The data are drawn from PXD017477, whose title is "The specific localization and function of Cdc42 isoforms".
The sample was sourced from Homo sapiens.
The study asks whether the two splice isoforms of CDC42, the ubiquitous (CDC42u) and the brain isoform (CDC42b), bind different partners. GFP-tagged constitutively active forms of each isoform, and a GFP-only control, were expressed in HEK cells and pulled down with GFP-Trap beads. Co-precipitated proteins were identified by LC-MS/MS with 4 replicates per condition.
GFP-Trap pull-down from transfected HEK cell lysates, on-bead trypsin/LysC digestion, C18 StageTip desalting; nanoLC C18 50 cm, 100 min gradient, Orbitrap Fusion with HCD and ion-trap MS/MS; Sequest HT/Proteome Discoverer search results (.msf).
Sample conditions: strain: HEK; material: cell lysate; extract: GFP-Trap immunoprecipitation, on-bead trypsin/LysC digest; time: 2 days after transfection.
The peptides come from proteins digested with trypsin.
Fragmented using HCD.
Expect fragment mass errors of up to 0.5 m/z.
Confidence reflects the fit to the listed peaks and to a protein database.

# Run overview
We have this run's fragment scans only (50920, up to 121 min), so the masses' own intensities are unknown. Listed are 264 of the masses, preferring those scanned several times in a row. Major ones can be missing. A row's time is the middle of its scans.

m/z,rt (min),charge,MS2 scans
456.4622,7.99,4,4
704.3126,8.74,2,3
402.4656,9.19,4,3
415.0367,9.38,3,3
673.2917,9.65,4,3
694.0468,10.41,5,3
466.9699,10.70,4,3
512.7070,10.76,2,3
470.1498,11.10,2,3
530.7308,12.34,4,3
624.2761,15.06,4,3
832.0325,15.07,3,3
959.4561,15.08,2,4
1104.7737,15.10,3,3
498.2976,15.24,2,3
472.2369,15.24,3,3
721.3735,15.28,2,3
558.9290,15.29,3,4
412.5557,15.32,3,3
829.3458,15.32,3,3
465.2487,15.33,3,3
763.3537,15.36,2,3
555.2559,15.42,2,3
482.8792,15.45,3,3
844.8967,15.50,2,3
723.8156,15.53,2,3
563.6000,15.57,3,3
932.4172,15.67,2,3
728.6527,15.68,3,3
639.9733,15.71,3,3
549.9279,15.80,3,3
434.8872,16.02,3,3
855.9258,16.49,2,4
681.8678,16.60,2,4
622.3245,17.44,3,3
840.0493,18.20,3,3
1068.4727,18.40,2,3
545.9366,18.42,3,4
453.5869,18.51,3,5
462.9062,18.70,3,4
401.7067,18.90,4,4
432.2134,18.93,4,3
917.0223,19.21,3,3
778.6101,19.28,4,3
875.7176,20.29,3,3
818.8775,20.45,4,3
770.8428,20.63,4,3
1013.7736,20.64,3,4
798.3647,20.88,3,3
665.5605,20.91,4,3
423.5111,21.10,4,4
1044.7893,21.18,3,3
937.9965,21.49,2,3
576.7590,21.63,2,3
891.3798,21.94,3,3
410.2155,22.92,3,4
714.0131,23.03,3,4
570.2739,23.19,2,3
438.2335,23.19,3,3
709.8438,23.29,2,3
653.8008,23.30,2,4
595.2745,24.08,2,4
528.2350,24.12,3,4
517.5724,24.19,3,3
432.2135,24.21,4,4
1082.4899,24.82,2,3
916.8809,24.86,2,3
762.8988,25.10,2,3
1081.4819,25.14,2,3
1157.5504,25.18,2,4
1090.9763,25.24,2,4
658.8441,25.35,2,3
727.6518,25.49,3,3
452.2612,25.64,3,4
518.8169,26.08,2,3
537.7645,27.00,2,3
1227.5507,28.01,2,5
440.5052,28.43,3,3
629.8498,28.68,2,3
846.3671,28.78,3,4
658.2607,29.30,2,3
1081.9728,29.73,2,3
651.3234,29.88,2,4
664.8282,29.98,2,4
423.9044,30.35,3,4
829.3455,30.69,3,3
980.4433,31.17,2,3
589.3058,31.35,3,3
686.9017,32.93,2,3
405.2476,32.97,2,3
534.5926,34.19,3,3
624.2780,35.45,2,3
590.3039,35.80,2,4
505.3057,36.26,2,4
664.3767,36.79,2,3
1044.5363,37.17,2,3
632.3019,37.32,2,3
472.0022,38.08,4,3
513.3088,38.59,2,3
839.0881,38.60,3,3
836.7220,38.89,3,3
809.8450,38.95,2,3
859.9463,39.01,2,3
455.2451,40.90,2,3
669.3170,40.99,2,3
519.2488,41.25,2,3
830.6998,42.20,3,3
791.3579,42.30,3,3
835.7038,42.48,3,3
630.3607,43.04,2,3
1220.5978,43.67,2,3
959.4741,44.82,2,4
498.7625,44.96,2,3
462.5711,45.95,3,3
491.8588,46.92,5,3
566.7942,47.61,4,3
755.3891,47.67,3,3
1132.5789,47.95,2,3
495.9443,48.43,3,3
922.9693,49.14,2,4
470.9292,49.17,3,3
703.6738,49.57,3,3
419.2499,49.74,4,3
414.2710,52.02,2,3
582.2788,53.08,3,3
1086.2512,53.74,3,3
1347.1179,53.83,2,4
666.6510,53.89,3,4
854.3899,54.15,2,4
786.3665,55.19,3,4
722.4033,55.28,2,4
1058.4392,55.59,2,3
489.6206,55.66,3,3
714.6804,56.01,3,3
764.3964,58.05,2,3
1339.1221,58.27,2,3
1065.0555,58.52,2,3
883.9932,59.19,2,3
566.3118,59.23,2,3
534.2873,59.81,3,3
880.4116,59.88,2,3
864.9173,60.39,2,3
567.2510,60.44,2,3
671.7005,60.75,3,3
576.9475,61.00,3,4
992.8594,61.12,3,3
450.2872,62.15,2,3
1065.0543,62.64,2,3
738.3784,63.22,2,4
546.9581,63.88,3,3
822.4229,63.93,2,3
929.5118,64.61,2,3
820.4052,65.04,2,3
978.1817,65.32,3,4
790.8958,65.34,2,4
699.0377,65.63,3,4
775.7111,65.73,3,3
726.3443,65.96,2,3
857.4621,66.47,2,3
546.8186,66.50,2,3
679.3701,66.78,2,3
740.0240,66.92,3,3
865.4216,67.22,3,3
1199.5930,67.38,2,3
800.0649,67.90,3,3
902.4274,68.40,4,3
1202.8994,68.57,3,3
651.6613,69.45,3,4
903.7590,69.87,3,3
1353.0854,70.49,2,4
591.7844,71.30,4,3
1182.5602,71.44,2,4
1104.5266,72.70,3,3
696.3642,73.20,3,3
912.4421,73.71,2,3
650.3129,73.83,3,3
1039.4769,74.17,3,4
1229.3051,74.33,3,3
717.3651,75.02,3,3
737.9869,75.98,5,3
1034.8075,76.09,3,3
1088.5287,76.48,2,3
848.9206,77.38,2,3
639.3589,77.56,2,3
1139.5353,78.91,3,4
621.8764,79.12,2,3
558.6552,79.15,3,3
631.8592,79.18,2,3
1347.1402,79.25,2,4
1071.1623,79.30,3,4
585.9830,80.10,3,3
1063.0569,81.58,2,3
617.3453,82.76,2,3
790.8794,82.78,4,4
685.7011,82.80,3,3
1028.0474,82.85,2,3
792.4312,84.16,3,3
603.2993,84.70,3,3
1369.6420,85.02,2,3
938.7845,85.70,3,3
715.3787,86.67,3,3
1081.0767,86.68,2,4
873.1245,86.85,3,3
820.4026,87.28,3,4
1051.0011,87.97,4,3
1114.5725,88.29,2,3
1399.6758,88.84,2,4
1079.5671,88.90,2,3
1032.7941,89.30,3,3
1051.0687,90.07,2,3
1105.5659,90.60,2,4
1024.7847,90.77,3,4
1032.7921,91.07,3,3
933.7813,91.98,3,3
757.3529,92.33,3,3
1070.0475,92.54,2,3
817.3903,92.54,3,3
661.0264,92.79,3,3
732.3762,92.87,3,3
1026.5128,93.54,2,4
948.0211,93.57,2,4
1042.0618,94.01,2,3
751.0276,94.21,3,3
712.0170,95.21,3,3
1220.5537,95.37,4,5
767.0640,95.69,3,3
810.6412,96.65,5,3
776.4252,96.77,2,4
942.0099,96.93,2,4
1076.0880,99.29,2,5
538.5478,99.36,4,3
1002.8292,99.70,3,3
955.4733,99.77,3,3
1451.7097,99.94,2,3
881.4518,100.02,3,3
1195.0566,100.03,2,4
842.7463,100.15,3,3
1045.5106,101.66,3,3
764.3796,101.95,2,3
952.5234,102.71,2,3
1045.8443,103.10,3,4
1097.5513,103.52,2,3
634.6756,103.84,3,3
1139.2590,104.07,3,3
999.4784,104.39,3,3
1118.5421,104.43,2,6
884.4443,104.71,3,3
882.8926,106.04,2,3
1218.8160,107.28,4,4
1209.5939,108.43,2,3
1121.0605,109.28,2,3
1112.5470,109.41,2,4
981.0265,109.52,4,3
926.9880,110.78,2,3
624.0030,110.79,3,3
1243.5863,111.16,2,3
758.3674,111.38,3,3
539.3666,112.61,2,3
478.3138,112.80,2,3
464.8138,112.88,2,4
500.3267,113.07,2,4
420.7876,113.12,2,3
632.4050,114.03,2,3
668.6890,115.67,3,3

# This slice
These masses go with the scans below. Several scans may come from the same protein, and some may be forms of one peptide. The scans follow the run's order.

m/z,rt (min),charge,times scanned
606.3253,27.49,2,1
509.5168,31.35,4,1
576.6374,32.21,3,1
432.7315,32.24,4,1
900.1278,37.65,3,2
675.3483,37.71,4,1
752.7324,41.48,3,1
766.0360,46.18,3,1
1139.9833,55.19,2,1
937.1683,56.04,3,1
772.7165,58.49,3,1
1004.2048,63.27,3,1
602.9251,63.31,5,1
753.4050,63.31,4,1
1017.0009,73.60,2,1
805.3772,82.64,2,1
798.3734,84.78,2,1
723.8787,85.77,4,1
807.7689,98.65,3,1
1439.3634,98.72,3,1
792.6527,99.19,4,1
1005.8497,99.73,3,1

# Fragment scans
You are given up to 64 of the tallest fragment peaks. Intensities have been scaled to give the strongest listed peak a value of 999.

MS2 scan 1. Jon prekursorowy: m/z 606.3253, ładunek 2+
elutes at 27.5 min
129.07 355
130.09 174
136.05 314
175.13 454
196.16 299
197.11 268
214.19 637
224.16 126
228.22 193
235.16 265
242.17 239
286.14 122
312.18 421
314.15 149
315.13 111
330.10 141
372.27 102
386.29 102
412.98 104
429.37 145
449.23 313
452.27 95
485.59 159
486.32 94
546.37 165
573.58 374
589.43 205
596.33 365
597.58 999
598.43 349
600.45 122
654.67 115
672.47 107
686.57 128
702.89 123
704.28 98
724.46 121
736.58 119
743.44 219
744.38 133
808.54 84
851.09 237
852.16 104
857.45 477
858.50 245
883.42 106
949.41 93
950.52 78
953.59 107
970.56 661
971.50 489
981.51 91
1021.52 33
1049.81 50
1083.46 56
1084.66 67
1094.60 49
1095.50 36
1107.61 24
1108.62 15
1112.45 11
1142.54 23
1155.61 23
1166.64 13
Labelled peaks:
597.58 → parent-H2O^2+
970.56 → y7
214.19 → a2
971.50 → y7 iso1
857.45 → y6
175.13 → y1
312.18 → y2
596.33 → y4
449.23 → y3
858.50 → y6 iso1
242.17 → b2
743.44 → y5
429.37 → y6^2+
744.38 → y5 iso1
224.16 → b2-H2O
883.42 → b7-NH3
372.27 → y5^2+
452.27 → b4-NH3
1083.46 → y8
Ranking:
- QILNFFHHR | confident, 99%

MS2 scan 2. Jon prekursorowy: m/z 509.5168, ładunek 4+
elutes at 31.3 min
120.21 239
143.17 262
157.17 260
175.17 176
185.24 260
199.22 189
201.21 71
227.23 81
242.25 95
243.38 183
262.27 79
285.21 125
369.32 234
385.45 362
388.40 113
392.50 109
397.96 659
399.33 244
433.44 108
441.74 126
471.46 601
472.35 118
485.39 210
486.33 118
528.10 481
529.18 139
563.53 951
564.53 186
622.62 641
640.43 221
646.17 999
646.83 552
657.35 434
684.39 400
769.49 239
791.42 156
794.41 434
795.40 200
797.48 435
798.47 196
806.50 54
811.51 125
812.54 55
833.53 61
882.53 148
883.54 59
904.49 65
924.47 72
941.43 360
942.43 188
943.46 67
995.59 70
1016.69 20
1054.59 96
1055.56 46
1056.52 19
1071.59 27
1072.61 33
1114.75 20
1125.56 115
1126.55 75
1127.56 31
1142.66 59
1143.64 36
Labelled peaks:
646.17 → y17^3+
563.53 → y9^2+
397.96 → y6^2+
622.62 → y16^3+
471.46 → y7^2+
528.10 → y4 or y8^2+
797.48 → b8
657.35 → y5
794.41 → y6
684.39 → b7
941.43 → y7
143.17 → a2
157.17 → y1-H2O
399.33 → y3 or b8^2+
769.49 → a8
120.21 → F immonium
795.40 → y6 iso1
798.47 → b8 iso1
942.43 → y7 iso1
175.17 → y1
1125.56 → y9
1054.59 → y8
262.27 → y2
1126.55 → y9 iso1
904.49 → y15^2+
1055.56 → y8 iso1
Ranking:
- VAGREGNLIAIFHEEHSR | confident, 99%

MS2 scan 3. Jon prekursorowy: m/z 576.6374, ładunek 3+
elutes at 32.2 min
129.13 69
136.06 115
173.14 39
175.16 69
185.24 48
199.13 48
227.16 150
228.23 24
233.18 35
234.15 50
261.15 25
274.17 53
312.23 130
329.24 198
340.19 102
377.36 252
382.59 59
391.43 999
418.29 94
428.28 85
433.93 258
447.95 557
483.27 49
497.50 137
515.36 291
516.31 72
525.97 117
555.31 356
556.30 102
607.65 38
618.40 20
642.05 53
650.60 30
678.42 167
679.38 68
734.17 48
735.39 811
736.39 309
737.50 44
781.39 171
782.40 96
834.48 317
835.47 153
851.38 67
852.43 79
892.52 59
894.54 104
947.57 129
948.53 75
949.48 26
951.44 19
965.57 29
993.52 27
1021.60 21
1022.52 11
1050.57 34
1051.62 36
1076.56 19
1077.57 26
Labelled peaks:
391.43 → b6^2+
735.39 → y7
447.95 → b7^2+
555.31 → b4
834.48 → y8
736.39 → y7 iso1
515.36 → y5
329.24 → y3
781.39 → b6
678.42 → y6
835.47 → y8 iso1
497.50 → b8^2+
312.23 → y3-NH3
947.57 → y9
525.97 → b9^2+
136.06 → Y immonium
894.54 → b7
556.30 → b4 iso1
782.40 → b6 iso1
418.29 → b3
428.28 → y4
948.53 → y9 iso1
516.31 → y5 iso1
175.16 → y1
679.38 → y6 iso1
234.15 → a2
734.17 → y13^2+
1050.57 → b9
993.52 → b8
1076.56 → y10
Ranking:
- NFRHPEIVGYSVPGR | confident, 99%

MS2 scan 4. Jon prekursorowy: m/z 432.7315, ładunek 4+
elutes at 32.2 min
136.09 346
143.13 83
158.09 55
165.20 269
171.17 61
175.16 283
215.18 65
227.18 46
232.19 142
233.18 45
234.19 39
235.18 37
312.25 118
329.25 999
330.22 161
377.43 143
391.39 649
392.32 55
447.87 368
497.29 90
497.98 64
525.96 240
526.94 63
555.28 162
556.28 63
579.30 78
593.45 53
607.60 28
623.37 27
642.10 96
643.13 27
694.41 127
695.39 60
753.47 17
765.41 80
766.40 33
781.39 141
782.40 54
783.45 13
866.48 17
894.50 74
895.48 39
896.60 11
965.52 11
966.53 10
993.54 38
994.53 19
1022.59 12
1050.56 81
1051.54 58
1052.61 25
Same neutral mass as scan 3, in a different charge state and at about the same time. The peaks in common include scan 3's b6^2+, b7, b7^2+, b8, b9, b9^2+, y1 and y3.
Labelled peaks:
329.25 → y3
391.39 → b6^2+
447.87 → b7^2+
136.09 → Y immonium
175.16 → y1
165.20 → y3^2+
525.96 → b9^2+
555.28 → b4
232.19 → y2
781.39 → b6
312.25 → y3-NH3
642.10 → b11-H2O^2+
497.29 → b8^2+ or y5-H2O
1050.56 → b9
894.50 → b7
556.28 → b4 iso1
1051.54 → b9 iso1
158.09 → y1-NH3
782.40 → b6 iso1
895.48 → b7 iso1
993.54 → b8
607.60 → b10^2+
994.53 → b8 iso1
Ranking:
- NFRHPEIVGYSVPGR | confident, 99%

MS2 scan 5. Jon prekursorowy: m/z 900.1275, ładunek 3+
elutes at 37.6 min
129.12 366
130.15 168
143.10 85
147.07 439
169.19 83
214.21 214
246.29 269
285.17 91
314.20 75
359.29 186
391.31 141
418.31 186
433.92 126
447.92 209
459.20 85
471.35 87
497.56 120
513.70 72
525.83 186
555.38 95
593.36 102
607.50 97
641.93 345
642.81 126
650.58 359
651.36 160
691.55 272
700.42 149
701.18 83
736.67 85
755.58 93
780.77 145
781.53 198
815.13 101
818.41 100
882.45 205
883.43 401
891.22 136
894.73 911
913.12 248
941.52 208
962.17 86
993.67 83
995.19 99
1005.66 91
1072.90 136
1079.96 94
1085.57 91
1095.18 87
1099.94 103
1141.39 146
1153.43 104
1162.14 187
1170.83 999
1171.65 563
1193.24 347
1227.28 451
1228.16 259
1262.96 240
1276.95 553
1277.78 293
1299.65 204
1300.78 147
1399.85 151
Compared with scan 4, this peptide measures about 970.46 Da heavier. Recurring here: scan 4's b4, b6, b6^2+, b7^2+, b8, b9^2+ and b10^2+. Shifted by that mass, divided by the ion's charge: that scan's y3 to 1299.65 (y12 here), y3^2+ to 650.58 (y12^2+ here).
Labelled peaks:
1170.83 → b21^2+
1276.95 → b23^2+
1227.28 → b22^2+
147.07 → y1
129.12 → y1-H2O
650.58 → y12^2+
246.29 → y2
913.12 → b16^2+
447.92 → b7^2+
941.52 → b17^2+
1299.65 → y12
781.53 → b6
359.29 → y3
418.31 → b3
525.83 → b9^2+
1399.85 → b12
1141.39 → y21^2+
391.31 → b6^2+
1072.90 → y20^2+
497.56 → b8^2+
607.50 → b10^2+
555.38 → b4
1005.66 → b18^2+
993.67 → b8
Ranking:
- NFRHPEIVGYSVPGRN[Deamidated]GQSQDLVK | fairly confident, 90%

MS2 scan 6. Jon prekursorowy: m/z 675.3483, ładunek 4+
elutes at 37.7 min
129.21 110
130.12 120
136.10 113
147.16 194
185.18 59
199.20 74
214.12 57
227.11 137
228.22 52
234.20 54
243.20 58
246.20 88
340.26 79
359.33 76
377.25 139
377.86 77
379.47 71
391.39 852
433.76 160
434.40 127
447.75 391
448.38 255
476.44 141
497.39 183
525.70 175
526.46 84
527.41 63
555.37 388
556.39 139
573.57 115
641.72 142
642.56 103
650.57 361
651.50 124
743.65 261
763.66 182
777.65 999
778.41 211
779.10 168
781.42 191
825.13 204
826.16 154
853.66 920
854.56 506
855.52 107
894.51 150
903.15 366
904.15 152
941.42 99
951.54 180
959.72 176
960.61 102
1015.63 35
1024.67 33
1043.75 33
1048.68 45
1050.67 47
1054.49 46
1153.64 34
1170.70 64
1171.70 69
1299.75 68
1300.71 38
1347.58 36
The same neutral mass as scan 5, at another charge and at about the same time. Shared peaks include that scan's b9^2+, b17^2+, b21^2+, y1, y2, y3, y12 and y12^2+.
Labelled peaks:
777.65 → b14^2+
853.66 → y16^2+
391.39 → b6^2+
447.75 → b7^2+
555.37 → b4
903.15 → y17^2+
650.57 → y12^2+
743.65 → y14^2+
825.13 → y15^2+
147.16 → y1
781.42 → b6
497.39 → b8^2+
959.72 → y18^2+
525.70 → b9^2+
894.51 → b7
556.39 → b4 iso1
130.12 → y1-NH3
573.57 → y10^2+
136.10 → Y immonium
129.21 → y1-H2O
941.42 → b17^2+
246.20 → y2
359.33 → y3
1299.75 → y12
1170.70 → b21^2+
234.20 → a2
1050.67 → b9
Ranking:
- NFRHPEIVGYSVPGRN[Deamidated]GQSQDLVK | leaning, 80%
- NFRHPEIVGYSVPGRNGQSQ[Deamidated]DLVK | doubtful, 5%

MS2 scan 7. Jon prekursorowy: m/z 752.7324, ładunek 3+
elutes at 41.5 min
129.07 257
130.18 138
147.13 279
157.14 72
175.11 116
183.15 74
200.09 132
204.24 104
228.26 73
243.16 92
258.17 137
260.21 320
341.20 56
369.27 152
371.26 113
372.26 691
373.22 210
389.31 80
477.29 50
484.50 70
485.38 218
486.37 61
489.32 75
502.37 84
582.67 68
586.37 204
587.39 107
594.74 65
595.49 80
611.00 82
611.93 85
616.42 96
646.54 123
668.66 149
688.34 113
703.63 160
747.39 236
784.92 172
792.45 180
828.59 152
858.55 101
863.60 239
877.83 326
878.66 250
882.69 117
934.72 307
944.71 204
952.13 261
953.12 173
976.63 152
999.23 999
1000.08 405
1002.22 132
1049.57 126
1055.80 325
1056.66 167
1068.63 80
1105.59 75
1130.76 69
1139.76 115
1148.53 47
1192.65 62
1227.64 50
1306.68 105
Labelled peaks:
999.23 → b18^2+
372.26 → y3-NH3
877.83 → b16^2+
1055.80 → b19^2+
260.21 → y2
934.72 → b17^2+
147.13 → y1
129.07 → a1 or y1-H2O
485.38 → y4-NH3 or b13^3+
373.22 → y3-NH3 iso1
944.71 → y17^2+
784.92 → b14^2+
828.59 → b15^2+
369.27 → b3
668.66 → y18^3+ or b12-NH3^2+
1002.22 → y18^2+
371.26 → y3-H2O
688.34 → y6
243.16 → y2-NH3
502.37 → y4
1068.63 → b10
389.31 → y3
484.50 → y4-H2O
594.74 → y10^2+
341.20 → a3
477.29 → b9^2+
Ranking:
- RPDTTAPLTDRQTDSVLELK | confident, 99%

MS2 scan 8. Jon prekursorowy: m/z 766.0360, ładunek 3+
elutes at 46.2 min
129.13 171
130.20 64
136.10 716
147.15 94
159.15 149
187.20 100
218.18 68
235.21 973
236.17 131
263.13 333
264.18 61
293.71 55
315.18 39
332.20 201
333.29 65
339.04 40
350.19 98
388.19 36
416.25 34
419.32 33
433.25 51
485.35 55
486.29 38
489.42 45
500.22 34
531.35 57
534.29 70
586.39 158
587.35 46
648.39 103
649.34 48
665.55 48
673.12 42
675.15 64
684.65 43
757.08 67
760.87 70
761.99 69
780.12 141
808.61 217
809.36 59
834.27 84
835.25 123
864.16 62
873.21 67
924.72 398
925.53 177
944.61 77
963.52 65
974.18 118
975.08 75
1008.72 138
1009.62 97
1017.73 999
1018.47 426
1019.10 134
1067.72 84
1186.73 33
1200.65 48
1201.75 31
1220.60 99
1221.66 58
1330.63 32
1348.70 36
Labelled peaks:
1017.73 → y18^2+
235.21 → a2
136.10 → Y immonium
924.72 → y16^2+
263.13 → b2
808.61 → y14^2+
332.20 → y3
129.13 → y1-H2O
159.15 → W immonium
780.12 → y13^2+
1008.72 → y18-H2O^2+
835.25 → b8
974.18 → y17^2+ or b17-H2O^2+
648.39 → y6
1220.60 → y10
350.19 → b3
147.15 → y1
834.27 → y7
218.18 → y2
963.52 → y8
1221.66 → y10 iso1
433.25 → y4
649.34 → y6 iso1
315.18 → y3-NH3
1348.70 → y11
416.25 → y4-NH3
1330.63 → y11-H2O
Ranking:
- YVSVCEGPLKEQEWNTTNAK | fairly confident, 90%

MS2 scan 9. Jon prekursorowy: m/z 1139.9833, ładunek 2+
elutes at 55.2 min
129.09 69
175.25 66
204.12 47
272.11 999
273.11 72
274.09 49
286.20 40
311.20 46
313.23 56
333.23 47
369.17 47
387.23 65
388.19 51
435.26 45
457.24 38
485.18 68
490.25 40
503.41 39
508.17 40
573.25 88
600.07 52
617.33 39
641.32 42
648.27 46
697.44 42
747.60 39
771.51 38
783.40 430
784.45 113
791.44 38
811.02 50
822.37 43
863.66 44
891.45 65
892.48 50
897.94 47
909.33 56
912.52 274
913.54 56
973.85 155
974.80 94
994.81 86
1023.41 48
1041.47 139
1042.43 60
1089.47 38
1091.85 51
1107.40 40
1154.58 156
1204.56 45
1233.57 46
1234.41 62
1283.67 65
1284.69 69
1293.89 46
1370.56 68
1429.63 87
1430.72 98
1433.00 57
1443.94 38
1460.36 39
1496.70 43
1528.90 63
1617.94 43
Labelled peaks:
272.11 → y2
783.40 → y7
912.52 → y8
1154.58 → y10
1041.47 → y9
784.45 → y7 iso1
573.25 → y5
1370.56 → y12
175.25 → y1
387.23 → y3
1283.67 → y11
891.45 → b10-H2O
1042.43 → y9 iso1
909.33 → b10
313.23 → b4-H2O
913.54 → y8 iso1
1023.41 → y9-H2O
369.17 → y3-H2O
822.37 → y15^2+
1496.70 → b15
1107.40 → b12-H2O
Ranking:
- GSVSDCSDGTSELEEPLGEDPR | fairly confident, 90%

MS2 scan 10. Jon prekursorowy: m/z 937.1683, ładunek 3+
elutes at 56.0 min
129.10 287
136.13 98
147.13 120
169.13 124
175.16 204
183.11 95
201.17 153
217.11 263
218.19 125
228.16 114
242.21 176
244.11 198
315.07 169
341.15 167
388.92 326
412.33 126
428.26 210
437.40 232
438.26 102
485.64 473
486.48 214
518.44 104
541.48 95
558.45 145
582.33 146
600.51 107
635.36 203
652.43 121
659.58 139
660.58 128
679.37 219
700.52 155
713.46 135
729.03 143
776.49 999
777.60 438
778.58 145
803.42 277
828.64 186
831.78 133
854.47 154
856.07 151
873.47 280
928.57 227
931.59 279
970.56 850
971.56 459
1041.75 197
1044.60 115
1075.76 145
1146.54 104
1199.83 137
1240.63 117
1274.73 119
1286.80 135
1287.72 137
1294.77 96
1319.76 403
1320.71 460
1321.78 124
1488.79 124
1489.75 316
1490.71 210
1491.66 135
Labelled peaks:
776.49 → y7
970.56 → y9
971.56 → y9 iso1
777.60 → y7 iso1
1319.76 → y30^2+
388.92 → y7^2+
129.10 → y1-H2O
873.47 → y8
437.40 → y8^2+
679.37 → y6
1041.75 → y10
828.64 → b21^2+
242.21 → b3
700.52 → b17^2+ or b8
582.33 → y5
729.03 → b18^2+
147.13 → y1
600.51 → b15^2+
Ranking:
- AVAGADKSGGSAGGLAEGAGALAPPPPPPQIK | confident, 99%

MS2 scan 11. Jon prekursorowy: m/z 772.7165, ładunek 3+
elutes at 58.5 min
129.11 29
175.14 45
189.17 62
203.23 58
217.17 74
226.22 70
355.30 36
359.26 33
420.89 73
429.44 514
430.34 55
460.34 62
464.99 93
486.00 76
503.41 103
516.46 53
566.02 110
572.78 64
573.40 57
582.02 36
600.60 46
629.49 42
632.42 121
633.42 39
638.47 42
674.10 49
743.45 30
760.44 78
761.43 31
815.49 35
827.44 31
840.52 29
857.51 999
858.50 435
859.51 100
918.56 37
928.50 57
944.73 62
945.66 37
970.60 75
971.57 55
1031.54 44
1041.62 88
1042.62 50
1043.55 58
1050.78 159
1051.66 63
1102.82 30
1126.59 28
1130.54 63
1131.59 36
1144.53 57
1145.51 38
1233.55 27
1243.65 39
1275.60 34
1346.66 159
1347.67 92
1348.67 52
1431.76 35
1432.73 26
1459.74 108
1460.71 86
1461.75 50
Labelled peaks:
857.51 → y8
429.44 → y8^2+
858.50 → y8 iso1
1346.66 → b12
1050.78 → y19^2+
632.42 → y6
1459.74 → b13
503.41 → y5
1347.67 → b12 iso1
1041.62 → y10
1460.71 → b13 iso1
760.44 → y7
486.00 → y9^2+
970.60 → y9
217.17 → b2
572.78 → b10^2+
944.73 → y17^2+
189.17 → a2
1043.55 → b9
1144.53 → b10
971.57 → y9 iso1
1042.62 → y10 iso1
674.10 → b12^2+
175.14 → y1
638.47 → b11^2+
633.42 → y6 iso1
1145.51 → b10 iso1
1275.60 → b11
359.26 → y3
761.43 → y7 iso1
743.45 → y7-NH3
840.52 → y8-NH3
1126.59 → b10-H2O
Ranking:
- LCPDTRVEETMALPQEGSLAR | fairly confident, 90%

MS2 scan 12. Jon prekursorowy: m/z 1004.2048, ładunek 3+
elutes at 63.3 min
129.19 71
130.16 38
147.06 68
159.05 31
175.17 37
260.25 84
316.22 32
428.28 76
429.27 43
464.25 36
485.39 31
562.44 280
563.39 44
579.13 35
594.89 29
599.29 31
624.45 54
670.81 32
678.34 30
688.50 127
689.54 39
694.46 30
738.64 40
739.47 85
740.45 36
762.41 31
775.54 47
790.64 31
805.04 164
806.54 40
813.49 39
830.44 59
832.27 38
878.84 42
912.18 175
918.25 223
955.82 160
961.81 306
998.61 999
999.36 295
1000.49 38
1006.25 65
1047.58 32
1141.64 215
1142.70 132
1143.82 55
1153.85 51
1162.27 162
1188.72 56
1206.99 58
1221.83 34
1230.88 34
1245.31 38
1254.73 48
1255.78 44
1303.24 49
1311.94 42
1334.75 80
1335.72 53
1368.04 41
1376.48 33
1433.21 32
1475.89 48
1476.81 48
Compared with scan 7, this peptide measures about 754.42 Da heavier. Shared peaks include scan 7's y1, y2, y6 and y10^2+. Moved by the same mass, divided by the ion's charge: that scan's b14^2+ to 1162.27 (b20^2+ here), b17^2+ to 1311.94 (b23^2+ here), b18^2+ to 1376.48 (b24^2+ here).
Labelled peaks:
998.61 → parent-H2O^3+
562.44 → b9^2+
918.25 → b24^3+
912.18 → b16^2+
805.04 → y21^3+
1162.27 → b20^2+
955.82 → b25^3+
688.50 → y6
260.25 → y2
129.19 → y1-H2O
147.06 → y1
1206.99 → y21^2+
1188.72 → y10
1475.89 → b13-H2O
1311.94 → b23^2+
689.54 → y6 iso1
1376.48 → b24^2+
159.05 → W immonium
485.39 → y4-NH3
599.29 → b5
594.89 → y10^2+
Ranking:
- LALWDRRPDTTAPLTDRQTDSVLELK | fairly confident, 90%

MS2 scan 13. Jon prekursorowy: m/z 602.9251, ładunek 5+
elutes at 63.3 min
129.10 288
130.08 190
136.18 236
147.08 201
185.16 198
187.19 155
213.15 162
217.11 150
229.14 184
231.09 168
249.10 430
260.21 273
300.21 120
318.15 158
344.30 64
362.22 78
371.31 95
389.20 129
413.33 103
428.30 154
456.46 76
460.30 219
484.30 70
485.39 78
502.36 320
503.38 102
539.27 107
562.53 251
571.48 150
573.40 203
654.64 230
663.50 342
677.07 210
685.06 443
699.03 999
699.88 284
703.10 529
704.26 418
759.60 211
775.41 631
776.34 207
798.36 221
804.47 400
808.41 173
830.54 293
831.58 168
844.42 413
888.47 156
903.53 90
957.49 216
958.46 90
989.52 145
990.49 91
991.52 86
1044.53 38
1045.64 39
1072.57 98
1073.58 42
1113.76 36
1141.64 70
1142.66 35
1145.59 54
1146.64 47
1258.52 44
The same neutral mass as scan 12, in a different charge state and at about the same time. The peaks in common include that scan's b9^2+, y1 and y2.
Labelled peaks:
699.03 → b12^2+
775.41 → b20^3+
703.10 → y12^2+ or b18^3+
663.50 → b11^2+
502.36 → y4
129.10 → y1-H2O
260.21 → y2
562.53 → b9^2+
759.60 → y13^2+
147.08 → y1
185.16 → b2
808.41 → y14^2+
389.20 → y3
539.27 → y14^3+
503.38 → y4 iso1
371.31 → y3-H2O
485.39 → y4-NH3
Ranking:
- LALWDRRPDTTAPLTDRQTDSVLELK | confident, 99%

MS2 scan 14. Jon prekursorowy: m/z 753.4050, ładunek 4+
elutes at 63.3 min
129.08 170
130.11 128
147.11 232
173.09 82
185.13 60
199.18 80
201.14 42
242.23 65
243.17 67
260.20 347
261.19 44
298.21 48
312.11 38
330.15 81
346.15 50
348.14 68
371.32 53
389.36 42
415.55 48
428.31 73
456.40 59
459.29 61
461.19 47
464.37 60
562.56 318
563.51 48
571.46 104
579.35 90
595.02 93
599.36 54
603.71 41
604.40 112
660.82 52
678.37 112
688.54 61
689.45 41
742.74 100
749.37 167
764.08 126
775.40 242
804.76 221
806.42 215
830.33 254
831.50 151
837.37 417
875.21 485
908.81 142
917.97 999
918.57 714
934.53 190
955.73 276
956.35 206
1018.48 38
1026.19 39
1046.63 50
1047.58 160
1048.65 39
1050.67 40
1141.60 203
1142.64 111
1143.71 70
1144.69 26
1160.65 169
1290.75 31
The same neutral mass as scan 12, at another charge and at about the same time. The peaks in common include scan 12's b5, b9^2+, b24^3+, b25^3+, y1, y2, y6 and y10^2+.
Labelled peaks:
917.97 → b24^3+
875.21 → b23^3+
837.37 → b22^3+
260.20 → y2
562.56 → b9^2+
955.73 → b25^3+
775.40 → b20^3+
147.11 → y1
129.08 → y1-H2O
595.02 → y10^2+
242.23 → y2-H2O
688.54 → y6
185.13 → b2
599.36 → b5
371.32 → y3-H2O
298.21 → b3
389.36 → y3
1050.67 → y19^2+
Ranking:
- LALWDRRPDTTAPLTDRQTDSVLELK | fairly confident, 90%

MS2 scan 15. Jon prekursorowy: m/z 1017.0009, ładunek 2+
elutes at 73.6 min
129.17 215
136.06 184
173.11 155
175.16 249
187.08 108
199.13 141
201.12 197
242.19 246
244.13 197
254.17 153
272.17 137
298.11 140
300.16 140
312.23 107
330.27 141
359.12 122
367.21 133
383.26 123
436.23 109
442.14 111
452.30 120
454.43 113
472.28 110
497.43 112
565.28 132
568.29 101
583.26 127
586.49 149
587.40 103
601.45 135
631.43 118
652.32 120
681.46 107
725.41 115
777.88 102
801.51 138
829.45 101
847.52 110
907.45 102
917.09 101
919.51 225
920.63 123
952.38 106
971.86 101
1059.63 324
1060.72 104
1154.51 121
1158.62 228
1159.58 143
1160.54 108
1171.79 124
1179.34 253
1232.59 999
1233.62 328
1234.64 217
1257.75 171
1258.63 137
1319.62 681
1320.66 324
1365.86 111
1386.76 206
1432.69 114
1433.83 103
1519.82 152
Labelled peaks:
1232.59 → y11
1319.62 → y12
1233.62 → y11 iso1
1320.66 → y12 iso1
175.16 → y1
919.51 → y8
244.13 → a3
254.17 → b3-H2O
1519.82 → y14
801.51 → b8
272.17 → b3
601.45 → b6
367.21 → b4-H2O
583.26 → b6-H2O
920.63 → y8 iso1
631.43 → y5
1432.69 → y13
1433.83 → y13 iso1
568.29 → y10^2+
Ranking:
- ALSIESLSPTDSSNGVNWR | confident, 99%

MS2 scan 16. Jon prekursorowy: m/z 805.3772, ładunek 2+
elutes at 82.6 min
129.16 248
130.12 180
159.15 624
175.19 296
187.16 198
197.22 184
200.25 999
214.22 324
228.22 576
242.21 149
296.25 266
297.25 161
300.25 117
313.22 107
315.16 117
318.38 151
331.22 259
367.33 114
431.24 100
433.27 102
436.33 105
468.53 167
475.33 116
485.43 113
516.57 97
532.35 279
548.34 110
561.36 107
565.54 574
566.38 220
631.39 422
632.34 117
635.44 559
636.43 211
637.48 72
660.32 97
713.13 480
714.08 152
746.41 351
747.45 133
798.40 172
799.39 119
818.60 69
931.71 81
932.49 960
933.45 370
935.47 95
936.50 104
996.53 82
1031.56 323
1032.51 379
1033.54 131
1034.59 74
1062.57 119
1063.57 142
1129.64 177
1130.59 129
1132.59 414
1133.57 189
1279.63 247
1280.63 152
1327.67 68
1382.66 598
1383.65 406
Labelled peaks:
200.25 → a2
932.49 → y8
159.15 → W immonium
1382.66 → y12
228.22 → b2
631.39 → y6
1132.59 → y10
1383.65 → y12 iso1
933.45 → y8 iso1
746.41 → y7
1031.56 → y9
175.19 → y1
532.35 → y5
331.22 → b3
1279.63 → y11
1133.57 → y10 iso1
1280.63 → y11 iso1
747.45 → y7 iso1
632.34 → y6 iso1
475.33 → y4
313.22 → b3-H2O
561.36 → b5-H2O
660.32 → b6-H2O
516.57 → y9^2+
Ranking:
- NICFTVWDVGGQDR | fairly confident, 90%

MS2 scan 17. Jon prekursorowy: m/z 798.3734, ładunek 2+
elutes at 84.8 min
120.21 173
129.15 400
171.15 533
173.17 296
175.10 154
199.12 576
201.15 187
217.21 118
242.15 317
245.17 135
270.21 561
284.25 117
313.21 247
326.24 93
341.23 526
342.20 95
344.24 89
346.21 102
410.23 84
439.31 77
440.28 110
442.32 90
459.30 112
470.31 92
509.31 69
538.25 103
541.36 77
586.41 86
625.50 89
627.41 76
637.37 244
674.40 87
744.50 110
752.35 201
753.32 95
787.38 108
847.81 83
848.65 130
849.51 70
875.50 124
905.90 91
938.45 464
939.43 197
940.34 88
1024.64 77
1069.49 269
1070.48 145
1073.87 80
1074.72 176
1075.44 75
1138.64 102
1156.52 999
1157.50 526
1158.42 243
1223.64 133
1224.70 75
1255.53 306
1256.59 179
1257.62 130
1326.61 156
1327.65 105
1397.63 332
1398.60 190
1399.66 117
Labelled peaks:
1156.52 → y9
199.12 → b2
270.21 → b3
171.15 → a2
341.23 → b4
1157.50 → y9 iso1
938.45 → y7
1397.63 → y12
242.15 → a3
1255.53 → y10
1069.49 → y8
313.21 → a4
637.37 → y5
752.35 → y6
939.43 → y7 iso1
1398.60 → y12 iso1
1256.59 → y10 iso1
1326.61 → y11
175.10 → y1
1070.48 → y8 iso1
440.28 → b5
1327.65 → y11 iso1
538.25 → y4
753.32 → y6 iso1
509.31 → b6-H2O
Ranking:
- VVAAVSMWDVCMER | fairly confident, 90%

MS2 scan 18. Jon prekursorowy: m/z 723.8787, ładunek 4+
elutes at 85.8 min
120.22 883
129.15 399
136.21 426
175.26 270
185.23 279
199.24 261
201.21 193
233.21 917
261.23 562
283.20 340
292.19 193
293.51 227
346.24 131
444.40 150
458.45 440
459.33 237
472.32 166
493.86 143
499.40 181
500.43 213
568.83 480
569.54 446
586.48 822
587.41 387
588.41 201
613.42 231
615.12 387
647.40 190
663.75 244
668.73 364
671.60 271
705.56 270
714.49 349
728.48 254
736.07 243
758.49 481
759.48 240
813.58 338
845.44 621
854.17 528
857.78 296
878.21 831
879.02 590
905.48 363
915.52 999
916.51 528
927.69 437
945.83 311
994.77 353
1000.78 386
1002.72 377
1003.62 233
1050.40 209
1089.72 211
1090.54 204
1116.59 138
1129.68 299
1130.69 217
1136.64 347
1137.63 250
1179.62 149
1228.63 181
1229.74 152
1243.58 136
Labelled peaks:
915.52 → y8
120.22 → F immonium
916.51 → y8 iso1
758.49 → b7
458.45 → y8^2+
615.12 → y11^2+
1002.72 → b9
905.48 → b8
994.77 → y18^2+
1129.68 → y10
671.60 → y12^2+
175.26 → y1
663.75 → y18^3+
736.07 → y13^2+
759.48 → b7 iso1
1003.62 → b9 iso1
613.42 → b6-NH3
1130.69 → y10 iso1
1089.72 → b10
1228.63 → y11
472.32 → b4
1229.74 → y11 iso1
444.40 → a4 or b8-H2O^2+
Ranking:
- KEDVTGQFPSSFVEIVTIPSLKEGER | confident, 99%

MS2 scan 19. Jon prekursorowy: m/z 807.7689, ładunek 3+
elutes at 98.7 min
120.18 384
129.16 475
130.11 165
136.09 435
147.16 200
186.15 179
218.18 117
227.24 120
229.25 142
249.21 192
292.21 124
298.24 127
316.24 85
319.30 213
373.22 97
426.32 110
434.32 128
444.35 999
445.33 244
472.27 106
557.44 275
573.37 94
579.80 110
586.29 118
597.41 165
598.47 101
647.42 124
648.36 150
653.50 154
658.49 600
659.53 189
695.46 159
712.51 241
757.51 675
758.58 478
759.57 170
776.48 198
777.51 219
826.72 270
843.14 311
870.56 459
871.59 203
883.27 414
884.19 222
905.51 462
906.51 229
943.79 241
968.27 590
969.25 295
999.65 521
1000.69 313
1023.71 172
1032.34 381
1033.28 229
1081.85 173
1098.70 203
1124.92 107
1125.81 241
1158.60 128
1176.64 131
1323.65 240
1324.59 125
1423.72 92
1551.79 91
Compared with scan 18, the neutral mass is about 471.20 Da lighter. The peaks in common include that scan's b4 and b8. Moved by the same mass: scan 18's y8 to 444.35 (y4 here), y10 to 658.49 (y6 here), y11 to 757.51 (y7 here).
Labelled peaks:
444.35 → y4
757.51 → y7
658.49 → y6
999.65 → y9
129.16 → y1-H2O
905.51 → b8
870.56 → y8
120.18 → F immonium
1000.69 → y9 iso1
557.44 → y5
445.33 → y4 iso1
1323.65 → b12
906.51 → b8 iso1
871.59 → y8 iso1
1098.70 → y10
147.16 → y1
776.48 → b14^2+
659.53 → y6 iso1
1081.85 → b20^2+
653.50 → b12-H2O^2+
1176.64 → b11
1158.60 → b11-H2O
1324.59 → b12 iso1
579.80 → b11-H2O^2+
426.32 → y4-H2O
472.27 → b4
373.22 → b3
573.37 → b5
1551.79 → b14
Ranking:
- KEDVTGQFPSSFVEIVTIPSLK | confident, 99%

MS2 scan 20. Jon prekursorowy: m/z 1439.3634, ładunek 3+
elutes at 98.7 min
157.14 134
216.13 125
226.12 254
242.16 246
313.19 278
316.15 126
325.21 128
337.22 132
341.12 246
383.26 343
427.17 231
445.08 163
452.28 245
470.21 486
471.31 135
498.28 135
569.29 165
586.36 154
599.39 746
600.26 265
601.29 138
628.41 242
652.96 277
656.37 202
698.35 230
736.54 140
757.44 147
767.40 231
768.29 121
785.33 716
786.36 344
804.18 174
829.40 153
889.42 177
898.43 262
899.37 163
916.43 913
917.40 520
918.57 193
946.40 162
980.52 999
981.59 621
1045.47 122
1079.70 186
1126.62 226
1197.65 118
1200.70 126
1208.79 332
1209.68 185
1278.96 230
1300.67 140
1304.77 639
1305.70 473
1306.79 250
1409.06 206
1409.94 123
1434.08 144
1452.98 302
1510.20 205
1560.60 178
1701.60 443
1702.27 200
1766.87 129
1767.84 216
Labelled peaks:
980.52 → y8
916.43 → b8
599.39 → y5
785.33 → b7
1304.77 → y11
981.59 → y8 iso1
917.40 → b8 iso1
470.21 → b5
1305.70 → y11 iso1
786.36 → b7 iso1
1208.79 → y22^2+
313.19 → a4
652.96 → y11^2+
600.26 → y5 iso1
898.43 → b8-H2O
242.16 → b3
341.12 → b4
452.28 → b5-H2O
767.40 → b7-H2O
1126.62 → b10
1767.84 → b17-H2O
1409.06 → y26^2+
1510.20 → y28^2+
656.37 → b6
1079.70 → y9
1560.60 → y29^2+
804.18 → y14^2+
899.37 → b8-H2O iso1
1300.67 → y24-H2O^2+
736.54 → y6
471.31 → b5 iso1
157.14 → a2
1766.87 → y33^2+
768.29 → b7-H2O iso1
1197.65 → b11
Ranking:
- SPGVEWEMPLATDSPTSDPTEVVNGISSQPQVPFHPNLQK | confident, 99%

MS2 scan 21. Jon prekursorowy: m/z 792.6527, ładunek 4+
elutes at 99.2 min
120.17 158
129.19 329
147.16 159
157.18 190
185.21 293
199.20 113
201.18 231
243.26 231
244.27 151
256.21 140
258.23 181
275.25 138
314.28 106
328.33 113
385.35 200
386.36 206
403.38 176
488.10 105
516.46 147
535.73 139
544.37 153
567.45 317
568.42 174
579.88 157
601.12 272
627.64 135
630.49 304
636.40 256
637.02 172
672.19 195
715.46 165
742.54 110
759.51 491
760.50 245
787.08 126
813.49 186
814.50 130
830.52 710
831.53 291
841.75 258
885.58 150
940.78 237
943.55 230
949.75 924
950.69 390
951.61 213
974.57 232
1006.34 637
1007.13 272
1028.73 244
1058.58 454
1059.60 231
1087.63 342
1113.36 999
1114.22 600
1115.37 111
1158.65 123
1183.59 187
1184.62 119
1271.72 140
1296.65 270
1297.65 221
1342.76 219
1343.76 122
Labelled peaks:
1113.36 → b20^2+
949.75 → b17^2+
830.52 → y7
1006.34 → b18^2+
759.51 → y6
1058.58 → y9
129.19 → y1-H2O
630.49 → y5
831.53 → y7 iso1
1296.65 → b12
841.75 → b15^2+
760.50 → y6 iso1
1059.60 → y9 iso1
943.55 → y8
1297.65 → b12 iso1
385.35 → y3-H2O
1183.59 → b11
813.49 → b8 or y7-NH3
258.23 → y2-NH3
403.38 → y3
147.16 → y1
516.46 → y4
535.73 → b10^2+
275.25 → y2
1184.62 → b11 iso1
Ranking:
- TGTLHEACEQLLKEQSELVDLAENIQQK | fairly confident, 90%

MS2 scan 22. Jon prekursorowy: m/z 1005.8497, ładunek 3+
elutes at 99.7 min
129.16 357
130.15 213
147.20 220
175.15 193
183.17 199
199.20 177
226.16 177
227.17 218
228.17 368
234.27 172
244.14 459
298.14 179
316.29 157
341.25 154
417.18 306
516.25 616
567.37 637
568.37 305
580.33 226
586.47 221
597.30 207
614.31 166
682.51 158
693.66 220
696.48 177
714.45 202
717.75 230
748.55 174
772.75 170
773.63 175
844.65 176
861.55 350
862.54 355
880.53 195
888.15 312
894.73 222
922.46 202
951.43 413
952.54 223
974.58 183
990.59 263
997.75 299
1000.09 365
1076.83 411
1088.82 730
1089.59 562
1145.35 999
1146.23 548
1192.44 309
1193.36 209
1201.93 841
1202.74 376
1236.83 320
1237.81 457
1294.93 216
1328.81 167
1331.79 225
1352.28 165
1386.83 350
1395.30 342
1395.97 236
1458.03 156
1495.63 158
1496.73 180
Labelled peaks:
1145.35 → y19^2+
1201.93 → y20^2+
1088.82 → y18^2+
228.17 → b2
1000.09 → parent-H2O^3+
129.16 → y1-H2O
1386.83 → y11
147.20 → y1
597.30 → b6-NH3
175.15 → y3^2+
298.14 → b3-NH3
234.27 → y2
772.75 → y13^2+
614.31 → b6
Ranking:
- LNSNNALIEFLLEGTPEIREHYLDSK | fairly confident, 90%

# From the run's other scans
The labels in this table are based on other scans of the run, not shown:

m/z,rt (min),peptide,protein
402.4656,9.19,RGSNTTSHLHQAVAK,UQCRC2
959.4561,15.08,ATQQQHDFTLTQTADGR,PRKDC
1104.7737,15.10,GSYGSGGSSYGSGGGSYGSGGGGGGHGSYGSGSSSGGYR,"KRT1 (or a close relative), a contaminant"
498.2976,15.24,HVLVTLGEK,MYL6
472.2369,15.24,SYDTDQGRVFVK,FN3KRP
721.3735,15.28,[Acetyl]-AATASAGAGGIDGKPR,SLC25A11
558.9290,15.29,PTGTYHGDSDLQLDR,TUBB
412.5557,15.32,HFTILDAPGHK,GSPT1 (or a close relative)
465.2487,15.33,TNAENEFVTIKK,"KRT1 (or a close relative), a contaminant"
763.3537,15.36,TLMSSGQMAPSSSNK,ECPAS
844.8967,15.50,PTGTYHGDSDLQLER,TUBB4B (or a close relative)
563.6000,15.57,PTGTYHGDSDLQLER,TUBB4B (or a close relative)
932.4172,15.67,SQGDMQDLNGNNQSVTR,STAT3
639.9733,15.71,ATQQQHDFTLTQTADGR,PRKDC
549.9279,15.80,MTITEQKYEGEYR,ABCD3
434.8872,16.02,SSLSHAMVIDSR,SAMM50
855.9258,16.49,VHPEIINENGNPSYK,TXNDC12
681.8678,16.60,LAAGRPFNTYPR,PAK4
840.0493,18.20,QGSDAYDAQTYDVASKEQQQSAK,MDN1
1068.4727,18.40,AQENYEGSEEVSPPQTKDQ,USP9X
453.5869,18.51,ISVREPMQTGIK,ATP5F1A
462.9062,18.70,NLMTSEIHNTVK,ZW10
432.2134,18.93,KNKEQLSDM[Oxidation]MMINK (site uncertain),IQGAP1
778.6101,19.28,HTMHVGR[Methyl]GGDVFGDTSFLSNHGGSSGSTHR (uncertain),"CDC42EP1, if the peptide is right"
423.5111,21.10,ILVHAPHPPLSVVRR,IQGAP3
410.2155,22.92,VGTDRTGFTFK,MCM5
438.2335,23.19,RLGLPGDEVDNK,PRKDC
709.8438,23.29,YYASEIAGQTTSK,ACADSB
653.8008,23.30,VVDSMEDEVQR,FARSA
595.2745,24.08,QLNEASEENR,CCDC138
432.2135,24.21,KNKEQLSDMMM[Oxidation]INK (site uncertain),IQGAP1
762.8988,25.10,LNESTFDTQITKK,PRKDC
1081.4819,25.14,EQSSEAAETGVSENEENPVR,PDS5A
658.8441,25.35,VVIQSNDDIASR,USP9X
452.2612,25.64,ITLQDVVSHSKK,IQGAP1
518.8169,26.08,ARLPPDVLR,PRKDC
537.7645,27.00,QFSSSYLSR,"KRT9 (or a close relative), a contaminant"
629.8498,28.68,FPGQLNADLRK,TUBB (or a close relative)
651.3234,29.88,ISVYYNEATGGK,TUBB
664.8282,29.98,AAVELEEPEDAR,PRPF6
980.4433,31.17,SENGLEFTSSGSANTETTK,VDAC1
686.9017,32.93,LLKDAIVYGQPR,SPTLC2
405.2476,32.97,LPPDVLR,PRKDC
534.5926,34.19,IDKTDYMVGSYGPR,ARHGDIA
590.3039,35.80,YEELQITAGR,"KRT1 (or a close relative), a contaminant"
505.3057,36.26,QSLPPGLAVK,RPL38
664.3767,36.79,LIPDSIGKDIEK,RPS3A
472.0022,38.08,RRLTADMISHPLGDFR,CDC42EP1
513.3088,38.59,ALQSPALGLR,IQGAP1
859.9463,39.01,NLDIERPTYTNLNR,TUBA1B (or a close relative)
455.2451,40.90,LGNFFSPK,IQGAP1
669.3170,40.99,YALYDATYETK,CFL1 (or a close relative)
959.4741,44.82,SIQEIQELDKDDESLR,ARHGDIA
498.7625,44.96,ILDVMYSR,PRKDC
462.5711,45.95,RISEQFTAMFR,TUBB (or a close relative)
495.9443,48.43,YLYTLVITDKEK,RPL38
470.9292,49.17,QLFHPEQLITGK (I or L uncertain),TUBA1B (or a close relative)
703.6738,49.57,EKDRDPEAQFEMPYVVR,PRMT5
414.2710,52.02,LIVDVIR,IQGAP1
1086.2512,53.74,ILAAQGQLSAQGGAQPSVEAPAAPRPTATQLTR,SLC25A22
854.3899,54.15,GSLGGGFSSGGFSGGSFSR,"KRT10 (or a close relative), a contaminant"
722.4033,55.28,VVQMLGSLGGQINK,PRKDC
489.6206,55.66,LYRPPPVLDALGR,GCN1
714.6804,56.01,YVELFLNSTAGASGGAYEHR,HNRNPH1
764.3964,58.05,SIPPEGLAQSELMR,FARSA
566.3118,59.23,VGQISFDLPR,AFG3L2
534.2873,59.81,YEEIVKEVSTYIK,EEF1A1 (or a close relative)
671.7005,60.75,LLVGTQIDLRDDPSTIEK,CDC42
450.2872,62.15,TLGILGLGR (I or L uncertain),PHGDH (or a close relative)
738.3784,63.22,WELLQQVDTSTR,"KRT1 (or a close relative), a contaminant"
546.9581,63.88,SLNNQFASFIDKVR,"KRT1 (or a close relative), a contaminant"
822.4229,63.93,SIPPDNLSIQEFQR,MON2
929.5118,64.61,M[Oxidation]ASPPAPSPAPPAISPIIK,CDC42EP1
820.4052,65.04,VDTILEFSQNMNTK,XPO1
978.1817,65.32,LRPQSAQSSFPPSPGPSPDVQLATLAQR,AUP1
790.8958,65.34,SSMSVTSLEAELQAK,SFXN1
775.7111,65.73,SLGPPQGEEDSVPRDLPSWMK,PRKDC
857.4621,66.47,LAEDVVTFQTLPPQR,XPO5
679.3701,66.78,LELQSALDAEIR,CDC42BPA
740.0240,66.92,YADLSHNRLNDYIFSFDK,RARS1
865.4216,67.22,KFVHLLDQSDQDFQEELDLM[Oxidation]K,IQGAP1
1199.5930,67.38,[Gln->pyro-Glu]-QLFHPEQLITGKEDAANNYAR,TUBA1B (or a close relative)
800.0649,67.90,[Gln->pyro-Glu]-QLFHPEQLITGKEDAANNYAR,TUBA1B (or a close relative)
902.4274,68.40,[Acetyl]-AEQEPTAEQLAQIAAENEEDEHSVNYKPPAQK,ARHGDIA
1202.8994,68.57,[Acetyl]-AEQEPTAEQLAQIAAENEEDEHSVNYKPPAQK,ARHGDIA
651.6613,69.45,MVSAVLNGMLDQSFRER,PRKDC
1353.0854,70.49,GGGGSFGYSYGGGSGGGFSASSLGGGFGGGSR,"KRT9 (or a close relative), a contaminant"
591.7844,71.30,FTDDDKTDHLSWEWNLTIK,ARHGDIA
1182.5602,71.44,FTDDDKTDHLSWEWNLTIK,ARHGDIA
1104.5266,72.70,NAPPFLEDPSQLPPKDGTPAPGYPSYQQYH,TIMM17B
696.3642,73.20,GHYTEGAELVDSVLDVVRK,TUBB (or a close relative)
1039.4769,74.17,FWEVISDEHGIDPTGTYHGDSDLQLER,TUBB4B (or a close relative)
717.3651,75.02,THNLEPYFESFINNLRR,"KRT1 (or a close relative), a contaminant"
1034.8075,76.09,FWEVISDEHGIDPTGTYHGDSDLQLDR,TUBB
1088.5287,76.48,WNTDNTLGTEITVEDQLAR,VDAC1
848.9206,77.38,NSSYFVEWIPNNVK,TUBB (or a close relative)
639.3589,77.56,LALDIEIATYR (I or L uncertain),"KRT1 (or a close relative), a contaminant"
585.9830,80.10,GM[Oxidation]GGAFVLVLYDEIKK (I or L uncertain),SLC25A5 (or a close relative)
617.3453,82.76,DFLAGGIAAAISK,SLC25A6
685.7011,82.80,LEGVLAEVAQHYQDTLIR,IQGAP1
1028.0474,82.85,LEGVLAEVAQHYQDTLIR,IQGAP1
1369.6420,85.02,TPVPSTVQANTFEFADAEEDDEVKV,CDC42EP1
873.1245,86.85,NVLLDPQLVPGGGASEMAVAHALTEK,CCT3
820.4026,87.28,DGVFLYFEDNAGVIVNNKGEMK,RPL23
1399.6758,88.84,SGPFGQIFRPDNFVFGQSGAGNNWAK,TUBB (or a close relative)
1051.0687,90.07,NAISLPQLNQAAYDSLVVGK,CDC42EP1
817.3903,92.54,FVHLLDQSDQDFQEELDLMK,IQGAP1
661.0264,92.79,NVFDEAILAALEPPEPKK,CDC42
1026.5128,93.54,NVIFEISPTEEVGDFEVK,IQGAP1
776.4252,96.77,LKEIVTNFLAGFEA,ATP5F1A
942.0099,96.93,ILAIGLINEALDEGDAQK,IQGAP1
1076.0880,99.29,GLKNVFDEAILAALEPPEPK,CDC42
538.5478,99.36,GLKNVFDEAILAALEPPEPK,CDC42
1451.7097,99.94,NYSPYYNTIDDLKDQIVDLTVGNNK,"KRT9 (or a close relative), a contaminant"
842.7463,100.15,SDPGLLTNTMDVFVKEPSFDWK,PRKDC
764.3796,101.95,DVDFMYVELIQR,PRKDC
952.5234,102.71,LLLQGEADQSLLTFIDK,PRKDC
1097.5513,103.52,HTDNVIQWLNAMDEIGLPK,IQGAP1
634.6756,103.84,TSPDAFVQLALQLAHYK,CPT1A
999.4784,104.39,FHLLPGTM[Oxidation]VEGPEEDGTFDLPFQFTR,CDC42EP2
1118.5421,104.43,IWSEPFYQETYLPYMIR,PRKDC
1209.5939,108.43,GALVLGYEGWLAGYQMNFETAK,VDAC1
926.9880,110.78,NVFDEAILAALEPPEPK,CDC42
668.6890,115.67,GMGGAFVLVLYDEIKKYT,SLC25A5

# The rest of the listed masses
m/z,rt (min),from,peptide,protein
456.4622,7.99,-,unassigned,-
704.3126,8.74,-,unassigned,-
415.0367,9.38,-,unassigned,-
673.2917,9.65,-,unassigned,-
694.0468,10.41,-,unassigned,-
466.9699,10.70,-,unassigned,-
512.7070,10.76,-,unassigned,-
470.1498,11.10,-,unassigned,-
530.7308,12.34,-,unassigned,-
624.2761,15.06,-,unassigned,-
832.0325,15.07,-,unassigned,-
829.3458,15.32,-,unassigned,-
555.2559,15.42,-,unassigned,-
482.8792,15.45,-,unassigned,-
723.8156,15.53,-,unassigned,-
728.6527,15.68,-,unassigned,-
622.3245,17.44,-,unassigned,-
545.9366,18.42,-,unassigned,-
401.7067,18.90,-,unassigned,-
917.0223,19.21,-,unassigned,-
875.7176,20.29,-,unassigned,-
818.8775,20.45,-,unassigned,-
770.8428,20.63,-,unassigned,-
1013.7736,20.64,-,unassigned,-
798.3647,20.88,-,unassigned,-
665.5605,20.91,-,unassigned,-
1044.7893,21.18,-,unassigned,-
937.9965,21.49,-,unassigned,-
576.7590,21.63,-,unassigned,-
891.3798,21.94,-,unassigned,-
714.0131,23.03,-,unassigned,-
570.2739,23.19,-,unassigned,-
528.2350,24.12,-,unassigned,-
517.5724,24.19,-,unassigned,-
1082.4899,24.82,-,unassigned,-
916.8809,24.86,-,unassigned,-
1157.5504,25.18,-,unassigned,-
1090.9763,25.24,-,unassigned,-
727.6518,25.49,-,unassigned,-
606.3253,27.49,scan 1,QILNFFHHR,RIMOC1
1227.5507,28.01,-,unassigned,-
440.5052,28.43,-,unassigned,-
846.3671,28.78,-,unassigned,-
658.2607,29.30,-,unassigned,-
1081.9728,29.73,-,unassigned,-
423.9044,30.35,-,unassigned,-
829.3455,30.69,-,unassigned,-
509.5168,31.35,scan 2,VAGREGNLIAIFHEEHSR,DNMBP
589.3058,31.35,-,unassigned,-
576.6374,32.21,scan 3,NFRHPEIVGYSVPGR,DNMBP
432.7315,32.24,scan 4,NFRHPEIVGYSVPGR,DNMBP
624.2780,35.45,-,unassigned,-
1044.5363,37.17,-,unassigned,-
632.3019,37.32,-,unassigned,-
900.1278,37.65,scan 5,NFRHPEIVGYSVPGRN[Deamidated]GQSQDLVK,DNMBP
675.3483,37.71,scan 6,NFRHPEIVGYSVPGRN[Deamidated]GQSQDLVK (site uncertain),DNMBP
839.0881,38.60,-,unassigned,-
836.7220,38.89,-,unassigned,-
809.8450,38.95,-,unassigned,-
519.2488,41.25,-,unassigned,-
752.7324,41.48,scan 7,RPDTTAPLTDRQTDSVLELK,COG3
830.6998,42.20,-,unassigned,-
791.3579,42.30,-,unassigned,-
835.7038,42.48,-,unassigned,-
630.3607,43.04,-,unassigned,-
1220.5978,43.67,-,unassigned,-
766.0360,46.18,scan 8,YVSVCEGPLKEQEWNTTNAK,RIMOC1
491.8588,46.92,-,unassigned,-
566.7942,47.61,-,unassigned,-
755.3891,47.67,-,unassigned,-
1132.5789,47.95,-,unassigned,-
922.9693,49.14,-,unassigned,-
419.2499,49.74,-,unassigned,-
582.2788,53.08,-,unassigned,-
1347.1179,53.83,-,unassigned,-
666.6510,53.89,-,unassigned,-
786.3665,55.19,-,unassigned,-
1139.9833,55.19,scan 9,GSVSDCSDGTSELEEPLGEDPR,ERF
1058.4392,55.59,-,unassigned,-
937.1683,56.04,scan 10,AVAGADKSGGSAGGLAEGAGALAPPPPPPQIK,ERF
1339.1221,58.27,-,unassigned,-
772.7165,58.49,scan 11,LCPDTRVEETMALPQEGSLAR,DNMBP
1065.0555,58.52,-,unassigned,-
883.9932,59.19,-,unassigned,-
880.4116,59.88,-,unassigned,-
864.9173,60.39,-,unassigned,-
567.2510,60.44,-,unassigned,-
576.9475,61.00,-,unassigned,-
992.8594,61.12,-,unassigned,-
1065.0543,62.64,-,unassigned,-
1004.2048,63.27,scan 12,LALWDRRPDTTAPLTDRQTDSVLELK,COG3
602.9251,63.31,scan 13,LALWDRRPDTTAPLTDRQTDSVLELK,COG3
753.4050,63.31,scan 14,LALWDRRPDTTAPLTDRQTDSVLELK,COG3
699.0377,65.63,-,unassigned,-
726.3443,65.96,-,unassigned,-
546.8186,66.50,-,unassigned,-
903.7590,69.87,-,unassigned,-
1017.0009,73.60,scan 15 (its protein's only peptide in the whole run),ALSIESLSPTDSSNGVNWR,STARD13 (rests on one peptide)
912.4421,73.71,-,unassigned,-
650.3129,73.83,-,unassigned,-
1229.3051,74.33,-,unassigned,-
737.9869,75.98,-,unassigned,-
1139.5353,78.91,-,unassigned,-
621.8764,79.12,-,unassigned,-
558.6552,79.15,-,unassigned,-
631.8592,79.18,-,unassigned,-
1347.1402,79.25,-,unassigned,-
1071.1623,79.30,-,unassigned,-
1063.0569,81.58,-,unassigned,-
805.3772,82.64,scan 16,NICFTVWDVGGQDR,ARF4
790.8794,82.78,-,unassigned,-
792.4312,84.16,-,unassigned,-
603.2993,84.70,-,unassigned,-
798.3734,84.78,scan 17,VVAAVSMWDVCMER,DNMBP
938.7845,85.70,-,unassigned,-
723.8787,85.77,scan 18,KEDVTGQFPSSFVEIVTIPSLKEGER,DNMBP
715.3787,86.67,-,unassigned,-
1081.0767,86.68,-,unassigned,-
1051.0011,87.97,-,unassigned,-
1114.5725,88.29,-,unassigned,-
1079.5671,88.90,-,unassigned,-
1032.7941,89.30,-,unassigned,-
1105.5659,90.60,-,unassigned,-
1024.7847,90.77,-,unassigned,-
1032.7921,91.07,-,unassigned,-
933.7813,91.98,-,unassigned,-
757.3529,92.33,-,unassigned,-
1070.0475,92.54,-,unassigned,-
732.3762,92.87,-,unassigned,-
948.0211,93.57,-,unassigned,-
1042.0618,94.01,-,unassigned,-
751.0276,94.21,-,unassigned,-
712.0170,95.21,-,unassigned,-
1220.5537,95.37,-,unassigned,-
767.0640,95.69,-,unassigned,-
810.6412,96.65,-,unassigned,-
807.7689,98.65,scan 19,KEDVTGQFPSSFVEIVTIPSLK,DNMBP
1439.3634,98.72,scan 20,SPGVEWEMPLATDSPTSDPTEVVNGISSQPQVPFHPNLQK,DNMBP
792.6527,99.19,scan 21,TGTLHEACEQLLKEQSELVDLAENIQQK,COG3
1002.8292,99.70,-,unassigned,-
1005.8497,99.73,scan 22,LNSNNALIEFLLEGTPEIREHYLDSK,COG3
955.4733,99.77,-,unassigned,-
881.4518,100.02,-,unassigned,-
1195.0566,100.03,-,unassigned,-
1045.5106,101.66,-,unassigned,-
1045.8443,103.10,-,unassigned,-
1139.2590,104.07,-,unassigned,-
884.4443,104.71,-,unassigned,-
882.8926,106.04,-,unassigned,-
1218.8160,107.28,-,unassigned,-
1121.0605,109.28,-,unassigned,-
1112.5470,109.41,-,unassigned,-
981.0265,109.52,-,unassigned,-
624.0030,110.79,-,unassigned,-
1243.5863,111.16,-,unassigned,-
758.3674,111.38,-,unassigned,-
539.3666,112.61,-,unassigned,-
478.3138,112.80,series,"likely a PEG-type polymer or detergent, one of a series 44.026 Da apart in neutral mass",-
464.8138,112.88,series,"likely a PEG-type polymer or detergent, one of a series 44.026 Da apart in neutral mass",-
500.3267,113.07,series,"likely a PEG-type polymer or detergent, one of a series 44.026 Da apart in neutral mass",-
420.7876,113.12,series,"likely a PEG-type polymer or detergent, one of a series 44.026 Da apart in neutral mass",-
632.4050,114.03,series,"likely a PEG-type polymer or detergent, one of a series 44.026 Da apart in neutral mass",-

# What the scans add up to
- Scans 1 and 8: 2 peptides of RAB7A-interacting MON1-CCZ1 complex subunit 1 (RIMOC1, A6NDU8). These scans cover residues 264-292 of its 294 residues.
- Scans 2, 3, 4, 5, 6, 11, 17, 18, 19 and 20: 8 peptides of Dynamin-binding protein (DNMBP, Q6XZF7). These scans cover residues 44-69, 299-319, 387-426, 1059-1072, 1210-1227 and 1468-1491 of its 1577 residues.
- Scans 7, 12, 13, 14, 21 and 22: 4 peptides of Conserved oligomeric Golgi complex subunit 3 (COG3, Q96JB2). These scans cover residues 22-47, 169-196 and 661-686 of its 828 residues.
- Scans 9 and 10: 2 peptides of ETS domain-containing transcription factor ERF (ERF, P50548). These scans cover residues 184-205 and 395-426 of its 548 residues.